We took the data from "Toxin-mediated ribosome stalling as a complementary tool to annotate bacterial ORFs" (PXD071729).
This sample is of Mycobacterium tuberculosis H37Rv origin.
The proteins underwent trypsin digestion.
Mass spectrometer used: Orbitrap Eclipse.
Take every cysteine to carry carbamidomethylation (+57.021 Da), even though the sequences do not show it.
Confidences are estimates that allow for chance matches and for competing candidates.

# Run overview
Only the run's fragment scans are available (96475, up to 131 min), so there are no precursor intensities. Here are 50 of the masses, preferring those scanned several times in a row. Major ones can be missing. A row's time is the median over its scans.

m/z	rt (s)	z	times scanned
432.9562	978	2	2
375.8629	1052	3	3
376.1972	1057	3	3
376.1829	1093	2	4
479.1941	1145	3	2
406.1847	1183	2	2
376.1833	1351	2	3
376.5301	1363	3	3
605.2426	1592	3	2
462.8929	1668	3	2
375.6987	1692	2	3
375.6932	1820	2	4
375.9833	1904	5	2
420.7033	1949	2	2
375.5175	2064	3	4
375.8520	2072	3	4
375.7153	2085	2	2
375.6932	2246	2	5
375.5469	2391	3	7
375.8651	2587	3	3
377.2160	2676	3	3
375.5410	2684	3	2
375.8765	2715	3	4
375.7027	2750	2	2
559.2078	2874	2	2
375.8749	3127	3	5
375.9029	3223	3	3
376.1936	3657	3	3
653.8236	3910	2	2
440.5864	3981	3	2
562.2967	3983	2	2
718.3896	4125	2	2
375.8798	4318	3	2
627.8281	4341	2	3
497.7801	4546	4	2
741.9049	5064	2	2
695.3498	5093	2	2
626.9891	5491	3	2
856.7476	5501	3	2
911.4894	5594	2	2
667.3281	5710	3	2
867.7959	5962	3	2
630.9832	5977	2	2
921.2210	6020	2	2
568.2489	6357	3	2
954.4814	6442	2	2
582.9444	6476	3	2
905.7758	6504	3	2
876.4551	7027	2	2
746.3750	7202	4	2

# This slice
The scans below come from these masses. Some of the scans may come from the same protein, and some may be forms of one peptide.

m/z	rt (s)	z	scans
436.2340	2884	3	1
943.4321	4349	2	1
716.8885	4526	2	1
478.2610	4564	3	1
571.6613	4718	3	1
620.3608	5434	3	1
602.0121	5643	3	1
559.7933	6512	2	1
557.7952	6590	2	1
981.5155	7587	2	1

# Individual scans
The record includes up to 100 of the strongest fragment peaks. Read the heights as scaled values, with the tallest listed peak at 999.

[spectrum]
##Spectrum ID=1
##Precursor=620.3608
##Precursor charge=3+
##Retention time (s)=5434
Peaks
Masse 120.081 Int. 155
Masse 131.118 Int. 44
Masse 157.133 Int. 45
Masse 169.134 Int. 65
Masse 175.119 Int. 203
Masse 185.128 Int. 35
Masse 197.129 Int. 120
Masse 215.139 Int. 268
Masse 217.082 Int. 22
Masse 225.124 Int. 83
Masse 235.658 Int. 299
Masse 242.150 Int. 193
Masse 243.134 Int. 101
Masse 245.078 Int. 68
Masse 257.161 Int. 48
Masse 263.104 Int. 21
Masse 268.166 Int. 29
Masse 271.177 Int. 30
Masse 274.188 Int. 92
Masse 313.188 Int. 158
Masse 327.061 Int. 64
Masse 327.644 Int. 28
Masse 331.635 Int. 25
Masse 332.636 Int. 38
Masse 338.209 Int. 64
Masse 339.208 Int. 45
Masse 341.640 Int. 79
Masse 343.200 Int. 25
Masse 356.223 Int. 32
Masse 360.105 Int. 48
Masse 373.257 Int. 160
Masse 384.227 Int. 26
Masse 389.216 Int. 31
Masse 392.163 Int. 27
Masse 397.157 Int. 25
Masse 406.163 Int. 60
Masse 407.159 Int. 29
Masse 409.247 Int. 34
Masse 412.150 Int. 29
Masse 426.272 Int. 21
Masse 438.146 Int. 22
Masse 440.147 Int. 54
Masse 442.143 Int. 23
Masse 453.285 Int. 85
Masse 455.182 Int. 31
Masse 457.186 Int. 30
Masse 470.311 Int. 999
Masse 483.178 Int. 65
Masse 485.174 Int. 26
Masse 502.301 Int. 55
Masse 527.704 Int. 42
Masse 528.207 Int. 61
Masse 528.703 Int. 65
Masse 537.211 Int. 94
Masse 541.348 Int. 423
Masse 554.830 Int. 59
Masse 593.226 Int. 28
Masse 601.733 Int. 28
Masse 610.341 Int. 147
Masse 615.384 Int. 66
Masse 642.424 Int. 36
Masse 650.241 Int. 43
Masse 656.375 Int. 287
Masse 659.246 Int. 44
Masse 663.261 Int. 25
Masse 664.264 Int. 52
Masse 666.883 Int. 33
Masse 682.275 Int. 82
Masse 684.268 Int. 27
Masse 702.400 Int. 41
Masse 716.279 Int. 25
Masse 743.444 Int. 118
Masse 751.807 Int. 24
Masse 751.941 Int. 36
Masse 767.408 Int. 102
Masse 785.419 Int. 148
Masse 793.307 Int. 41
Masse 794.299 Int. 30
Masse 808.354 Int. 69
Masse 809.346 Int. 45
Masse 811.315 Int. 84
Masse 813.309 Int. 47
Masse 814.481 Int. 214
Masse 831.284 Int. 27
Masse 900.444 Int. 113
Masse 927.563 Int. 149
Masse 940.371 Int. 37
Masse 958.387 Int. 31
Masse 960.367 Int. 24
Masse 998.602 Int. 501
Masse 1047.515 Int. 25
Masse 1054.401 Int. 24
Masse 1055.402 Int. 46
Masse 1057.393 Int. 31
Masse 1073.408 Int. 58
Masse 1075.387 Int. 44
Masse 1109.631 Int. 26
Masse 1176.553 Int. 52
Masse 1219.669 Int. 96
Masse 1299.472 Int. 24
Annotated peaks:
y6: 642.424
y11: 1219.669
y11^2+: 610.341
y12^2+ +L: 666.883
y13^2+ +A: 702.400
y14^2+ +V: 751.941
b2 +LA: 185.128
b3-18: 268.166
b4-18: 339.208
a2: 157.133
Putative IDs:
  LATAVALPVEHDPITLAK (90%)
Source protein: Uncharacterized protein Rv0953c (Rv0953c, P9WKN5)
Likely interfering peptide: IQALAQIIVDR, 2+, precursor 620.37. Ions: y1 175.119, b2 242.150, b3 313.188, y3 389.216, b4 426.272, y4 502.301, y5 615.384, y6 743.444, y7 814.481, y8 927.563, y9 998.602

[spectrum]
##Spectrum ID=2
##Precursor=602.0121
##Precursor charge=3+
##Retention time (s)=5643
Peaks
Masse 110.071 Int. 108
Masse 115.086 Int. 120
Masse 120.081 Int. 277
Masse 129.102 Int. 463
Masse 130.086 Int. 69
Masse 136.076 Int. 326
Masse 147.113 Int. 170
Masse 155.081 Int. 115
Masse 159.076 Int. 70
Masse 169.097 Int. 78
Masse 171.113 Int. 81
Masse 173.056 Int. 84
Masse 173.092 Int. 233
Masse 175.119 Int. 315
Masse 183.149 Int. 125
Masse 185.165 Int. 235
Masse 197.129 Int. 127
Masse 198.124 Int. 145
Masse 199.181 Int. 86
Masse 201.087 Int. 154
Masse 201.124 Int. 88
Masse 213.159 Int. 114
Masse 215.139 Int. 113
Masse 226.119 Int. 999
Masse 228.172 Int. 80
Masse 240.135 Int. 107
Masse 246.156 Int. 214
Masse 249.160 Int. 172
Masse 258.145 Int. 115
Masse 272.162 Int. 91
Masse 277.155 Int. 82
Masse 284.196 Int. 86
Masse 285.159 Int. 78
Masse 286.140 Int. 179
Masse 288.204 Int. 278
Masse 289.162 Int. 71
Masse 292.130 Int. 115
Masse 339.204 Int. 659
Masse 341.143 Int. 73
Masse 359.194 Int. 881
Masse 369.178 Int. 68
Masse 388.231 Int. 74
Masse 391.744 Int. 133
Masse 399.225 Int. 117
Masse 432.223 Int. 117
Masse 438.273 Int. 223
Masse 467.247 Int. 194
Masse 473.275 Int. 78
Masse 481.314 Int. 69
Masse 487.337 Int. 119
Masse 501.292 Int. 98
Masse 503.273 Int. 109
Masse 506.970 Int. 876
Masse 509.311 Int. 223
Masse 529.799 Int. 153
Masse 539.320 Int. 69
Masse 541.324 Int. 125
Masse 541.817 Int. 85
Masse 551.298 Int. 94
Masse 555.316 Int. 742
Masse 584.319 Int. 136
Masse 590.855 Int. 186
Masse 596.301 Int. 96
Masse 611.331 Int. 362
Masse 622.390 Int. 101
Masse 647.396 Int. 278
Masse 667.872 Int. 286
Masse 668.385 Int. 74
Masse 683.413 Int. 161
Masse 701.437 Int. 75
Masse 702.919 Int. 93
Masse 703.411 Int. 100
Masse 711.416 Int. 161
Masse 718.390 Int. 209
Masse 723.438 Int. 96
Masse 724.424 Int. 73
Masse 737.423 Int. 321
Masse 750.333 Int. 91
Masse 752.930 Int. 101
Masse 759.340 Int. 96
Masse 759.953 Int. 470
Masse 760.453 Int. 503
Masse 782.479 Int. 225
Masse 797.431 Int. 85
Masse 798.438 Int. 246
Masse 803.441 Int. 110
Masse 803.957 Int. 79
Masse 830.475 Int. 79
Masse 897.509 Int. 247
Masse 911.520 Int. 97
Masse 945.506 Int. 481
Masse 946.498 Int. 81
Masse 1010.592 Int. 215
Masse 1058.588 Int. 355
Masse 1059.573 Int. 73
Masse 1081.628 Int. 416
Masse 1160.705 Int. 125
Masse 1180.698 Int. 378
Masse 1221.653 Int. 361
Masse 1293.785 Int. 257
Annotated peaks:
y1 +K: 147.113
y3 +PD: 359.194
y5 +PV: 555.316
y6 +K: 683.413
y7 +V: 782.479
y7^2+: 391.744
y8 +D: 897.509
y9 +L: 1010.592
y10 +A: 1081.628
y10^2+: 541.324
y11 +V: 1180.698
y11^2+: 590.855
y12 +I: 1293.785
y12^2+: 647.396
y13^2+ +Q: 711.416
y14^2+ +P: 759.953
y14^3+: 506.970
b2 +DG: 173.056
b3 +L: 286.140
y1-18: 129.102
y1-17: 130.086
y13-17^2+: 702.919
a3: 258.145
int IVA: 284.196
int LPQ: 339.204
int VALD: 399.225
int PQIV: 438.273
int PQIVA: 509.311
int PQIVAL: 622.390
y14^2+ isotope: 760.453
Putative IDs:
  DGLPQIVALDVKPVPDK (99%)
Source protein: Uncharacterized protein Rv0953c (Rv0953c, P9WKN5)
Likely interfering peptide: AETGIIYIDEVDKIAR, 3+, precursor 602.66. Ions: y1 175.119, b2 201.087, y2 246.156, y4 487.337, y6 701.437, y7 830.475, y8 945.506, y9 1058.588, y10 1221.653

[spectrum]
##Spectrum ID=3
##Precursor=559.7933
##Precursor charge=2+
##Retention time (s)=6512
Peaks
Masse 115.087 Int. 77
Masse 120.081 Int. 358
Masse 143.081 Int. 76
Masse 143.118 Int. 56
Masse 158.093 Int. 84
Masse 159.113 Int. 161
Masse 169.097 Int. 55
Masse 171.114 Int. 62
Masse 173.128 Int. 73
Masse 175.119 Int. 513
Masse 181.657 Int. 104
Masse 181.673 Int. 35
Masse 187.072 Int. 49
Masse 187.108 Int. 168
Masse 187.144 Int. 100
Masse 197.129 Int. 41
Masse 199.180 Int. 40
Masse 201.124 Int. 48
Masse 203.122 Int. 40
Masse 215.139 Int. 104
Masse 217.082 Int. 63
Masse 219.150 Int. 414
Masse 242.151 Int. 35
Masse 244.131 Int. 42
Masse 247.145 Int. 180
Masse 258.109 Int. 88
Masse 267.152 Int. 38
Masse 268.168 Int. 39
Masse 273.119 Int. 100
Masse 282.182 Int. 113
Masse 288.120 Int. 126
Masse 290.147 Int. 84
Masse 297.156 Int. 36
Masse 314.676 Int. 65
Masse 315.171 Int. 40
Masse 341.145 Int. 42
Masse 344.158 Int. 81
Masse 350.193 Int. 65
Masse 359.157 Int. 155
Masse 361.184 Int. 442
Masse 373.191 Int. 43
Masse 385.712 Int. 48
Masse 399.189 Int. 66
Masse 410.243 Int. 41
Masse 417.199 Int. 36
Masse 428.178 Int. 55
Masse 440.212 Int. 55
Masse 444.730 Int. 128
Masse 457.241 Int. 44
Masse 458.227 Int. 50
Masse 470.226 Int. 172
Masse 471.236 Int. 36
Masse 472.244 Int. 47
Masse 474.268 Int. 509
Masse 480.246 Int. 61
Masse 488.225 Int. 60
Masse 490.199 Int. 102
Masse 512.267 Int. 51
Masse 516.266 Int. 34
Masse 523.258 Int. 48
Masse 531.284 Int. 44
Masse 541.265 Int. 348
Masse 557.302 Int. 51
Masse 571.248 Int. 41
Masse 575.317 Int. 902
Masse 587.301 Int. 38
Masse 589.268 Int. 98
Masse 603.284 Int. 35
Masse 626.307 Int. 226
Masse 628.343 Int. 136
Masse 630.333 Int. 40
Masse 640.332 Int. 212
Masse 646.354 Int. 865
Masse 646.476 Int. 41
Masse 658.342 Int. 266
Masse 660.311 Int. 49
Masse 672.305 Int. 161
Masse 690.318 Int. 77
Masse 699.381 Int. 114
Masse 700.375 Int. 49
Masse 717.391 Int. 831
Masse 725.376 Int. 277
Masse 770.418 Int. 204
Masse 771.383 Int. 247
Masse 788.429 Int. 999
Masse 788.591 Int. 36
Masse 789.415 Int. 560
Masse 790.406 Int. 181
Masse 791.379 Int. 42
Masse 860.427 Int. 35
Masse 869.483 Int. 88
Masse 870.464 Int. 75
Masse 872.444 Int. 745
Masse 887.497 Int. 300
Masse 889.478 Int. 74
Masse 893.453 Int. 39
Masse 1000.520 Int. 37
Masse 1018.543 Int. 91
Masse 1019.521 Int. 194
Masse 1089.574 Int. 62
Annotated peaks:
y1 +R: 175.119
y3 +W[Trp->Kynurenin]F: 512.267
y4 +N: 626.307
y5 +V: 725.376
y6 +F: 872.444
y7 +F: 1019.521
b2 +VF: 247.145
y1-17: 158.093
a2: 219.150
imm(F): 120.081
Putative IDs:
  VFFVNW[Trp->Kynurenin]FR (90%)
Source protein: Phosphoenolpyruvate carboxykinase [GTP] (pckG, P9WIH3)

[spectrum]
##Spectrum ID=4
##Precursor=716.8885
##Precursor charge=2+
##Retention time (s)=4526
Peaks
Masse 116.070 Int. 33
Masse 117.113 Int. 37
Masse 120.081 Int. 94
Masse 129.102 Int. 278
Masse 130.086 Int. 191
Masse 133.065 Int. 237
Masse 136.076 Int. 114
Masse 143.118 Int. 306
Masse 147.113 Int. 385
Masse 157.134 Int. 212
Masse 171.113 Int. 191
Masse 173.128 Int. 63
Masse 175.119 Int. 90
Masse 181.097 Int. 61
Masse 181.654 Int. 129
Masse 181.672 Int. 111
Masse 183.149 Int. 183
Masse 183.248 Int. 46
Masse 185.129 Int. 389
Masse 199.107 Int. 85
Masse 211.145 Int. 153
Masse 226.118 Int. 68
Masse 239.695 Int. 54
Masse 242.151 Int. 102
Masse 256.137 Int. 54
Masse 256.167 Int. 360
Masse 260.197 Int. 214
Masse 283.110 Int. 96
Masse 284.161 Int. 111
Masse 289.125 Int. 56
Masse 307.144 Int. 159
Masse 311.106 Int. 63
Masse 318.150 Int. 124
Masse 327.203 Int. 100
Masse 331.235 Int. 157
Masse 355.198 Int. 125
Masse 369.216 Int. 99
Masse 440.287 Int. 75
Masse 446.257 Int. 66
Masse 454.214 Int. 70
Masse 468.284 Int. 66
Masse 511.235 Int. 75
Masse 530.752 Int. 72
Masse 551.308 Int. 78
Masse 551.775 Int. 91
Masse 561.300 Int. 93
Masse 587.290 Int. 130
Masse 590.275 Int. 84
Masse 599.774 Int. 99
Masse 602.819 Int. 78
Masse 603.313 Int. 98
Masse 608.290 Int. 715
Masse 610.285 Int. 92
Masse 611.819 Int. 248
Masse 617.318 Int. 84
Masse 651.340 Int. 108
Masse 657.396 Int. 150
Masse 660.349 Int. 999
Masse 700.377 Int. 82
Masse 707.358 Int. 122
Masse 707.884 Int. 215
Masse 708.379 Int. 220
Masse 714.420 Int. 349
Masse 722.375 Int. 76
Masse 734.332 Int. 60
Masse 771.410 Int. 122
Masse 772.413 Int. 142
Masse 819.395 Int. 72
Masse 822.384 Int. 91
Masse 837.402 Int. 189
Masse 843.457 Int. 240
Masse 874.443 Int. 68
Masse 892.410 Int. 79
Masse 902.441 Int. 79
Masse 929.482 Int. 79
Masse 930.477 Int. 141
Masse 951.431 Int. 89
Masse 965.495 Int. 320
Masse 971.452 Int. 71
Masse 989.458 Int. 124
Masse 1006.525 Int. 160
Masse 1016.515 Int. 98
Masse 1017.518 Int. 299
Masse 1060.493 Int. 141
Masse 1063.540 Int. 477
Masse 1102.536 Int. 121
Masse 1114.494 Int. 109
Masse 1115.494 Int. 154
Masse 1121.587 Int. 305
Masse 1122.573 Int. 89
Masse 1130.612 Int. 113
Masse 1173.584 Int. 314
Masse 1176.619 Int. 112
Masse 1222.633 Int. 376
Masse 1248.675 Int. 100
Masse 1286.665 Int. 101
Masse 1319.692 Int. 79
Annotated peaks:
y1 +K: 147.113
y2 +L: 260.197
y3 +A: 331.235
y4 +D: 446.257
y6 +EF: 722.375
y7 +D: 837.402
y8 +K: 965.495
y10 +GV: 1121.587
y10^2+: 561.300
y11 +T: 1222.633
y11^2+: 611.819
y12 +P: 1319.692
y12^2+: 660.349
b2 +LP: 211.145
b4 +TG: 369.216
b5 +V: 468.284
b10: 1102.536
b10^2+: 551.775
b11 +A: 1173.584
b11^2+: 587.290
b12 +L: 1286.665
y1-18: 129.102
y1-17: 130.086
y7-18: 819.395
y11-18^2+: 602.819
y11-17^2+: 603.313
y12-18^2+: 651.340
a2: 183.149
a5: 440.287
precursor-18^2+: 707.884
precursor-17^2+: 708.379
int PTGV: 355.198
imm(F): 120.081
Putative IDs:
  LPTGVKDEFDALK (99%)
Source protein: Phosphoenolpyruvate carboxykinase [GTP] (pckG, P9WIH3)
Likely interfering peptide: GIM[Oxidation]YEDVPGFCK, 2+, precursor 716.32. Ions: b2 171.113, y2 307.144, b3 318.150, y3 454.214, y4 511.235, y5 608.290, y6 707.358, y7 822.384, y8 951.431, y9 1114.494

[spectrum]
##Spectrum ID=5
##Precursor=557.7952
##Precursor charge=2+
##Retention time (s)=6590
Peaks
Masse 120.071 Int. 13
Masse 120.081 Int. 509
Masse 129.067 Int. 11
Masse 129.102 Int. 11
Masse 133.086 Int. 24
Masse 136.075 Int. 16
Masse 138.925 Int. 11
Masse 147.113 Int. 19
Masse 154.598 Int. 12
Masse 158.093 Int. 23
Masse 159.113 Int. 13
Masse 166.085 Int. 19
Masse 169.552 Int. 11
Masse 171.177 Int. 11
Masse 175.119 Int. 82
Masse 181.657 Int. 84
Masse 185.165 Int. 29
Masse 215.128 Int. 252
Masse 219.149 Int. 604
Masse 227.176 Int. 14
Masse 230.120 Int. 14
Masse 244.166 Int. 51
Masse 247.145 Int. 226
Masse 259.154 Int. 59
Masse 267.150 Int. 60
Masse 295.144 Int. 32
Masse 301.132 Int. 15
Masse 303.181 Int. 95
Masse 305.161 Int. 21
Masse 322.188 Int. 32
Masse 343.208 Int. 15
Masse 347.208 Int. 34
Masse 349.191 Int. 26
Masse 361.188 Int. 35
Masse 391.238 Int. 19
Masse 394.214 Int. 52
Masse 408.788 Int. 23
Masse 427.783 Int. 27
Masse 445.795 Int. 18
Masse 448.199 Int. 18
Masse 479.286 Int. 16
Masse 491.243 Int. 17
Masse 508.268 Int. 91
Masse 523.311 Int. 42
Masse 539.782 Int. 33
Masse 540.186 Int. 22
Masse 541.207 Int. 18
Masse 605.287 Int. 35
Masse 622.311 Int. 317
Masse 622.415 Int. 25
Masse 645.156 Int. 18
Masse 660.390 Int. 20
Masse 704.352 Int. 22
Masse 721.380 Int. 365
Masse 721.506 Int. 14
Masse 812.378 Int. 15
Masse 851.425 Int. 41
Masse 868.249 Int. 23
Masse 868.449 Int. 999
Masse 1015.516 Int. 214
Relative to scan 3, the neutral mass is about 4.00 Da lighter. The peaks in common include that scan's b2 and y1. Moved by the same mass: that scan's y3 to 508.268, y4 to 622.311, y5 to 721.380, y6 to 868.449, y7 to 1015.516.
Annotated peaks:
y1 +R: 175.119
y2 +F: 322.188
y3 +W: 508.268
y4 +N: 622.311
y5 +V: 721.380
y6 +F: 868.449
y7 +F: 1015.516
b2 +VF: 247.145
b3 +F: 394.214
y1-17: 158.093
y2-17: 305.161
y3-17: 491.243
y4-17: 605.287
y5-17: 704.352
y6-17: 851.425
a2: 219.149
int FF-28: 267.150
int FF: 295.144
int NW: 301.132
int FVN: 361.188
int NWF: 448.199
imm(F): 120.081
Putative IDs:
  VFFVNWFR (99%)
Source protein: Phosphoenolpyruvate carboxykinase [GTP] (pckG, P9WIH3)

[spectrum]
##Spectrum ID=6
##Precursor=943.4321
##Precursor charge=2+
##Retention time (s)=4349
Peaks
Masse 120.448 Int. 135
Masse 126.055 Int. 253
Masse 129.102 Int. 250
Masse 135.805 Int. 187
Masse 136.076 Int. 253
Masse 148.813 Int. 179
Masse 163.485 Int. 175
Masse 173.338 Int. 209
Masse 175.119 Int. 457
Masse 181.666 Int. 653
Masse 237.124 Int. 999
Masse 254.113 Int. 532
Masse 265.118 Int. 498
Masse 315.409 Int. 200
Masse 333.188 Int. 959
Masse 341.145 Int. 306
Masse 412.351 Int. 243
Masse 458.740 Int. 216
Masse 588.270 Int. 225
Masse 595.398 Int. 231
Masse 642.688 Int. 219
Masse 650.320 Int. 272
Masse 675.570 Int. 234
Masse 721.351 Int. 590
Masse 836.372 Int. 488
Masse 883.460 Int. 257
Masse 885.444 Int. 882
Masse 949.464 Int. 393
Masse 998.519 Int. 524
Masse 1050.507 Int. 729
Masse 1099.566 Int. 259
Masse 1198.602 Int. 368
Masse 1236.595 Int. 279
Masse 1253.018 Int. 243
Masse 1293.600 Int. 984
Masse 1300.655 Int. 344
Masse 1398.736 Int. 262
Annotated peaks:
y1 +R: 175.119
y3 +GT: 333.188
y6 +TTD: 650.320
y7 +A: 721.351
y9 +ID: 949.464
y11 +WT: 1236.595
y12 +G: 1293.600
b2 +TY: 265.118
b7: 836.372
b9 +TI: 1050.507
a2: 237.124
imm(Y): 136.076
Putative IDs:
  TYEAQGWTIDATTDGTR (99%)
Source protein: Probable lipoprotein LpqJ (lpqJ, O06295)

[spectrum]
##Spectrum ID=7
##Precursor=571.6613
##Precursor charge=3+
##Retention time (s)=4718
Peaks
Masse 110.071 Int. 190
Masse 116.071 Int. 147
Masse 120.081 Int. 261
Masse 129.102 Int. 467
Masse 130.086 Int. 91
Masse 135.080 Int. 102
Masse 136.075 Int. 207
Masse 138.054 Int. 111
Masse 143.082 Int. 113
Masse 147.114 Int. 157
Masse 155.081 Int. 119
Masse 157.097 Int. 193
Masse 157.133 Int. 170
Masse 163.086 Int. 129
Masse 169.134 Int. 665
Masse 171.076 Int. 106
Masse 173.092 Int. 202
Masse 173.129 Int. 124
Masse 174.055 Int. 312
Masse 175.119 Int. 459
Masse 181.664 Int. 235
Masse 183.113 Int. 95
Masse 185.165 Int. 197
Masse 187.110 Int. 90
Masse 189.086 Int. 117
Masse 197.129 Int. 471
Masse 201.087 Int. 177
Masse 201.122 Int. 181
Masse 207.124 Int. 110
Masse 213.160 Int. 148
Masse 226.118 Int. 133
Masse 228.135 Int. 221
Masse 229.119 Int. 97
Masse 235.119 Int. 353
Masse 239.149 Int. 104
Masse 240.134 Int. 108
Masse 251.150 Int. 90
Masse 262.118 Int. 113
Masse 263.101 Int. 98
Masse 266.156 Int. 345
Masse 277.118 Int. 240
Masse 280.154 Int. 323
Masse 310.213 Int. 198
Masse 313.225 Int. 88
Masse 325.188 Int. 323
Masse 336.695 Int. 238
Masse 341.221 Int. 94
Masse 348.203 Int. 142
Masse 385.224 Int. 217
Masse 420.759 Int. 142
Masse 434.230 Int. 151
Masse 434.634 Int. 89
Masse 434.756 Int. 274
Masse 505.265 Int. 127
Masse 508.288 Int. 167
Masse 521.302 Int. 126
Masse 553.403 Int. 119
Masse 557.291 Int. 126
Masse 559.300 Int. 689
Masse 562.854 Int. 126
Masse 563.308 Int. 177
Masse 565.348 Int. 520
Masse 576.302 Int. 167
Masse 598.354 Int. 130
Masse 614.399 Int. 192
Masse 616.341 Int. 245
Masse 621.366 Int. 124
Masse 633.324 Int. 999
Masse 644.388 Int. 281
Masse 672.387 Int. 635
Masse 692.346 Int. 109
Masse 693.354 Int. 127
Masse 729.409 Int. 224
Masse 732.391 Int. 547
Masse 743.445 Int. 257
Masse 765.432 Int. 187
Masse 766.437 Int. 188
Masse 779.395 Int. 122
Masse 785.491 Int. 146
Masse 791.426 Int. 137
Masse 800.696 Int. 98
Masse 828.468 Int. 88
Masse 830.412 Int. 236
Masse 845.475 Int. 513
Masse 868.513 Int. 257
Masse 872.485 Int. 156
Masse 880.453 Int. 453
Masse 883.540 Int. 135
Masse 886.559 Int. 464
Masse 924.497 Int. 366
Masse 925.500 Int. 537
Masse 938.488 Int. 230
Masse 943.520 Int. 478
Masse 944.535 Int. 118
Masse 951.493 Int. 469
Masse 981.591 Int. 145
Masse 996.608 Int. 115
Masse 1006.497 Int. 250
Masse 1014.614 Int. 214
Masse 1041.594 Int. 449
Annotated peaks:
y1 +K: 147.114
y4 +GTE: 434.230
y5 +A: 505.265
y6 +A: 576.302
y7 +G: 633.324
y8 +V: 732.391
y9 +L: 845.475
y10 +V: 944.535
y11 +P: 1041.594
y11^2+: 521.302
b2 +PV: 197.129
b3 +Q: 325.188
b5 +PH: 559.300
b5^2+: 280.154
b6 +I: 672.387
b6^2+: 336.695
b7^2+ +P: 385.224
b8 +V: 868.513
b8^2+: 434.756
b9 +L: 981.591
y1-18: 129.102
y1-17: 130.086
a2: 169.134
a6: 644.388
int VGA: 228.135
int IPV: 310.213
int LVGA: 341.221
int PHI: 348.203
imm(H): 110.071
Putative IDs:
  PVQPHIPVLVGAAGTEK (99%)
Source protein: Uncharacterized protein Rv0953c (Rv0953c, P9WKN5)

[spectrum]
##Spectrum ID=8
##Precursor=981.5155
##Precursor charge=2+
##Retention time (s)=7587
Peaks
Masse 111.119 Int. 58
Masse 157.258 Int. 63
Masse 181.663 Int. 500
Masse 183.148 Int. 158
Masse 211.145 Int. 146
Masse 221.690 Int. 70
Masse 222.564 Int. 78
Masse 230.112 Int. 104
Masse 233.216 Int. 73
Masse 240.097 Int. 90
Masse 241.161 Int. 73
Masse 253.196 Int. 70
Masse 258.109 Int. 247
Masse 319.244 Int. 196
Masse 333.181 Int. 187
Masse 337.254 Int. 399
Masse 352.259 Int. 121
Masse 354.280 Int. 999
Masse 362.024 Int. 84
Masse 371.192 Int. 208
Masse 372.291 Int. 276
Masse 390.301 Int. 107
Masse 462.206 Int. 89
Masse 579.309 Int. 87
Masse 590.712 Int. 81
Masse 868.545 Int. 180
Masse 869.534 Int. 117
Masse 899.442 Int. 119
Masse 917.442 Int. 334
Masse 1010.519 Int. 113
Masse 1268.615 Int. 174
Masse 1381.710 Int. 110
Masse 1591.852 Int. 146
Annotated peaks:
y3 +GEK: 333.181
y5 +FV: 579.309
y8 +W[Trp->Kynurenin]LQ: 1010.519
y10 +EE: 1268.615
y11 +I: 1381.710
y13 +PL: 1591.852
b2 +QE: 258.109
b3 +L: 371.192
b2-18: 240.097
a2: 230.112
Putative IDs:
  QELPLIEEW[Trp->Kynurenin]LQFVGEK (40%)
  something unlisted (60%)
Source protein: Phosphoenolpyruvate carboxykinase [GTP] (pckG, P9WIH3), if the peptide is right

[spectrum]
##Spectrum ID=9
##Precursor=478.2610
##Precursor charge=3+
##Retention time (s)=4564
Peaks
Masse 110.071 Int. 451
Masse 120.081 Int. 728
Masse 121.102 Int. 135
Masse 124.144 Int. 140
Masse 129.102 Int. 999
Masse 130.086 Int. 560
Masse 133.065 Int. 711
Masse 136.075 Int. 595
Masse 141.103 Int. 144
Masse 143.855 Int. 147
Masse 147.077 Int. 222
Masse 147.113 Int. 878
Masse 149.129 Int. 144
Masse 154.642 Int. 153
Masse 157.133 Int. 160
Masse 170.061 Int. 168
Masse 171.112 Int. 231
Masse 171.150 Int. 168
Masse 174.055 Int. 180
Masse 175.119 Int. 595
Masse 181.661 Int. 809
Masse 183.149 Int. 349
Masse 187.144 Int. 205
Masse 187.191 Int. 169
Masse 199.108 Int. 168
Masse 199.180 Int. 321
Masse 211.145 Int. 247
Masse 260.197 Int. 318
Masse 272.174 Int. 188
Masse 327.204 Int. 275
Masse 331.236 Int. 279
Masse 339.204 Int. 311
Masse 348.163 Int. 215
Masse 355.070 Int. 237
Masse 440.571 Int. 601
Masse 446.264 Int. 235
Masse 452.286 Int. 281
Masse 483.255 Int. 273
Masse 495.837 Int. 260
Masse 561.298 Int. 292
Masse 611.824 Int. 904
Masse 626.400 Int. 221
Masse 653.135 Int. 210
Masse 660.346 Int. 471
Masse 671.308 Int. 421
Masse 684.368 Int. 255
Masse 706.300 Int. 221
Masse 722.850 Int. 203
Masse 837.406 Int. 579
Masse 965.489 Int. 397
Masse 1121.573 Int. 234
Same neutral mass as scan 4, at another charge. Shared peaks include scan 4's y3, y4, y7, y8, y10, y10^2+, y11^2+ and y12^2+.
Annotated peaks:
y1 +K: 147.113
y2 +L: 260.197
y3 +A: 331.236
y4 +D: 446.264
y7 +DEF: 837.406
y8 +K: 965.489
y8^2+: 483.255
y10 +GV: 1121.573
y10^2+: 561.298
y11^2+ +T: 611.824
y12^2+ +P: 660.346
y12^3+: 440.571
b2 +LP: 211.145
y1-18: 129.102
y1-17: 130.086
a2: 183.149
imm(F): 120.081
Putative IDs:
  LPTGVKDEFDALK (99%)
Source protein: Phosphoenolpyruvate carboxykinase [GTP] (pckG, P9WIH3)

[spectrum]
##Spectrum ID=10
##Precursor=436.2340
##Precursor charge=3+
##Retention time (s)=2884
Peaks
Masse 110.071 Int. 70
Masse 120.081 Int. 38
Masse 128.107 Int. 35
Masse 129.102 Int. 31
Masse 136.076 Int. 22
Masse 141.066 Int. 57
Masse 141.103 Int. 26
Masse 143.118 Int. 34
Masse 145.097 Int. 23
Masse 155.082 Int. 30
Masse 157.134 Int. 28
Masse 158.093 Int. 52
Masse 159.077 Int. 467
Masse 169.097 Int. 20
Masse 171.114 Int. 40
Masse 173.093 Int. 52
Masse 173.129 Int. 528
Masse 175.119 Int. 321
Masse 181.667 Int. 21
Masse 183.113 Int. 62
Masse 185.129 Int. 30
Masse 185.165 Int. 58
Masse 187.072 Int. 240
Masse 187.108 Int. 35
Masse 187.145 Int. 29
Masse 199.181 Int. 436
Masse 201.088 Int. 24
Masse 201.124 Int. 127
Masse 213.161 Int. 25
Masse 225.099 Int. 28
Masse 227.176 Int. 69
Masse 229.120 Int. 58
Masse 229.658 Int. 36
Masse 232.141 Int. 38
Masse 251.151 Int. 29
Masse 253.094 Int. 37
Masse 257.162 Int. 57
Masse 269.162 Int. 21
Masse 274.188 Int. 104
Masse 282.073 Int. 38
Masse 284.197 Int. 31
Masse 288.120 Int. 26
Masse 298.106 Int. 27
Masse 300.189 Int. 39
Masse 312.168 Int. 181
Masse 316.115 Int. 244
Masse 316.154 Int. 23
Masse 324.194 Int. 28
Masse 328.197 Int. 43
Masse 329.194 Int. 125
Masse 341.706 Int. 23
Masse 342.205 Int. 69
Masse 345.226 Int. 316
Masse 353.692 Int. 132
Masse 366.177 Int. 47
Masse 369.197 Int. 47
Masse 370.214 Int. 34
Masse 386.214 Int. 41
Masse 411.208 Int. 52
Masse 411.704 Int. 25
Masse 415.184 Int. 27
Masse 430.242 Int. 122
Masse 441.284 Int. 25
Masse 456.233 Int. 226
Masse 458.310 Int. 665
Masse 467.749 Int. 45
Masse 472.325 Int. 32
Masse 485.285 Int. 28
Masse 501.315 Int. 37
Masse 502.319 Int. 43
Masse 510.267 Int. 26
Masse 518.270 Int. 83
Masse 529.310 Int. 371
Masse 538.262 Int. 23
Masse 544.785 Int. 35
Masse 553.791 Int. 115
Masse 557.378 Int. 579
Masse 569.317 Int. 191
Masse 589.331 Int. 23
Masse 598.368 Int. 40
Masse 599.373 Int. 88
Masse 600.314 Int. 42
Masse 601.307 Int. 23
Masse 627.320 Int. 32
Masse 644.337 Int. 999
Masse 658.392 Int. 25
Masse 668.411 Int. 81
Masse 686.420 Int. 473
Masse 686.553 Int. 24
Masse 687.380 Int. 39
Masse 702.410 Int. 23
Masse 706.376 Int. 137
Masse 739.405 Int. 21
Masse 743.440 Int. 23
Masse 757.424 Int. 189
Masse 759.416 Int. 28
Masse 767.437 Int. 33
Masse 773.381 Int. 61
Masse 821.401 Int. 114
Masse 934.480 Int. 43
Annotated peaks:
y1 +R: 175.119
y2 +G: 232.141
y3 +H: 369.197
y4 +S: 456.233
y5 +L: 569.317
y6 +H: 706.376
y6^2+: 353.692
y7 +D: 821.401
y7^2+: 411.208
y8 +L: 934.480
y8^2+: 467.749
y9^2+ +T: 518.270
y10^2+ +A: 553.791
b2 +SI: 201.124
y1-17: 158.093
y10-18^2+: 544.785
b2-18: 183.113
a2: 173.129
int LDH: 366.177
imm(H): 110.071
Putative IDs:
  SIATLDHLSHGR (99%)
Source protein: Uncharacterized protein Rv0953c (Rv0953c, P9WKN5)

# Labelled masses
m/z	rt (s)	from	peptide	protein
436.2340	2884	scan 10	SIATLDHLSHGR	Rv0953c
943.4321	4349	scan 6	TYEAQGWTIDATTDGTR	lpqJ
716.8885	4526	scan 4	LPTGVKDEFDALK	pckG
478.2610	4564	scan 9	LPTGVKDEFDALK	pckG
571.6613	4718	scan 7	PVQPHIPVLVGAAGTEK	Rv0953c
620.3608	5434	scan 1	LATAVALPVEHDPITLAK	Rv0953c
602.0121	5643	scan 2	DGLPQIVALDVKPVPDK	Rv0953c
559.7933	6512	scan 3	VFFVNW[Trp->Kynurenin]FR	pckG
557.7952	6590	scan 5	VFFVNWFR	pckG
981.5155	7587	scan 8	QELPLIEEW[Trp->Kynurenin]LQFVGEK (only a guess)	pckG, if the peptide is right

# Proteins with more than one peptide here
- Scans 1, 2, 7 and 10: 4 peptides of Uncharacterized protein Rv0953c (Rv0953c, P9WKN5). These scans cover residues 82-111, 173-189 and 227-243 of its 282 residues.
- Scans 3, 4, 5 and 9: 2 peptides of Phosphoenolpyruvate carboxykinase [GTP] (pckG, P9WIH3). These scans cover residues 496-503 and 590-602 of its 606 residues. Scan 8 may belong here too.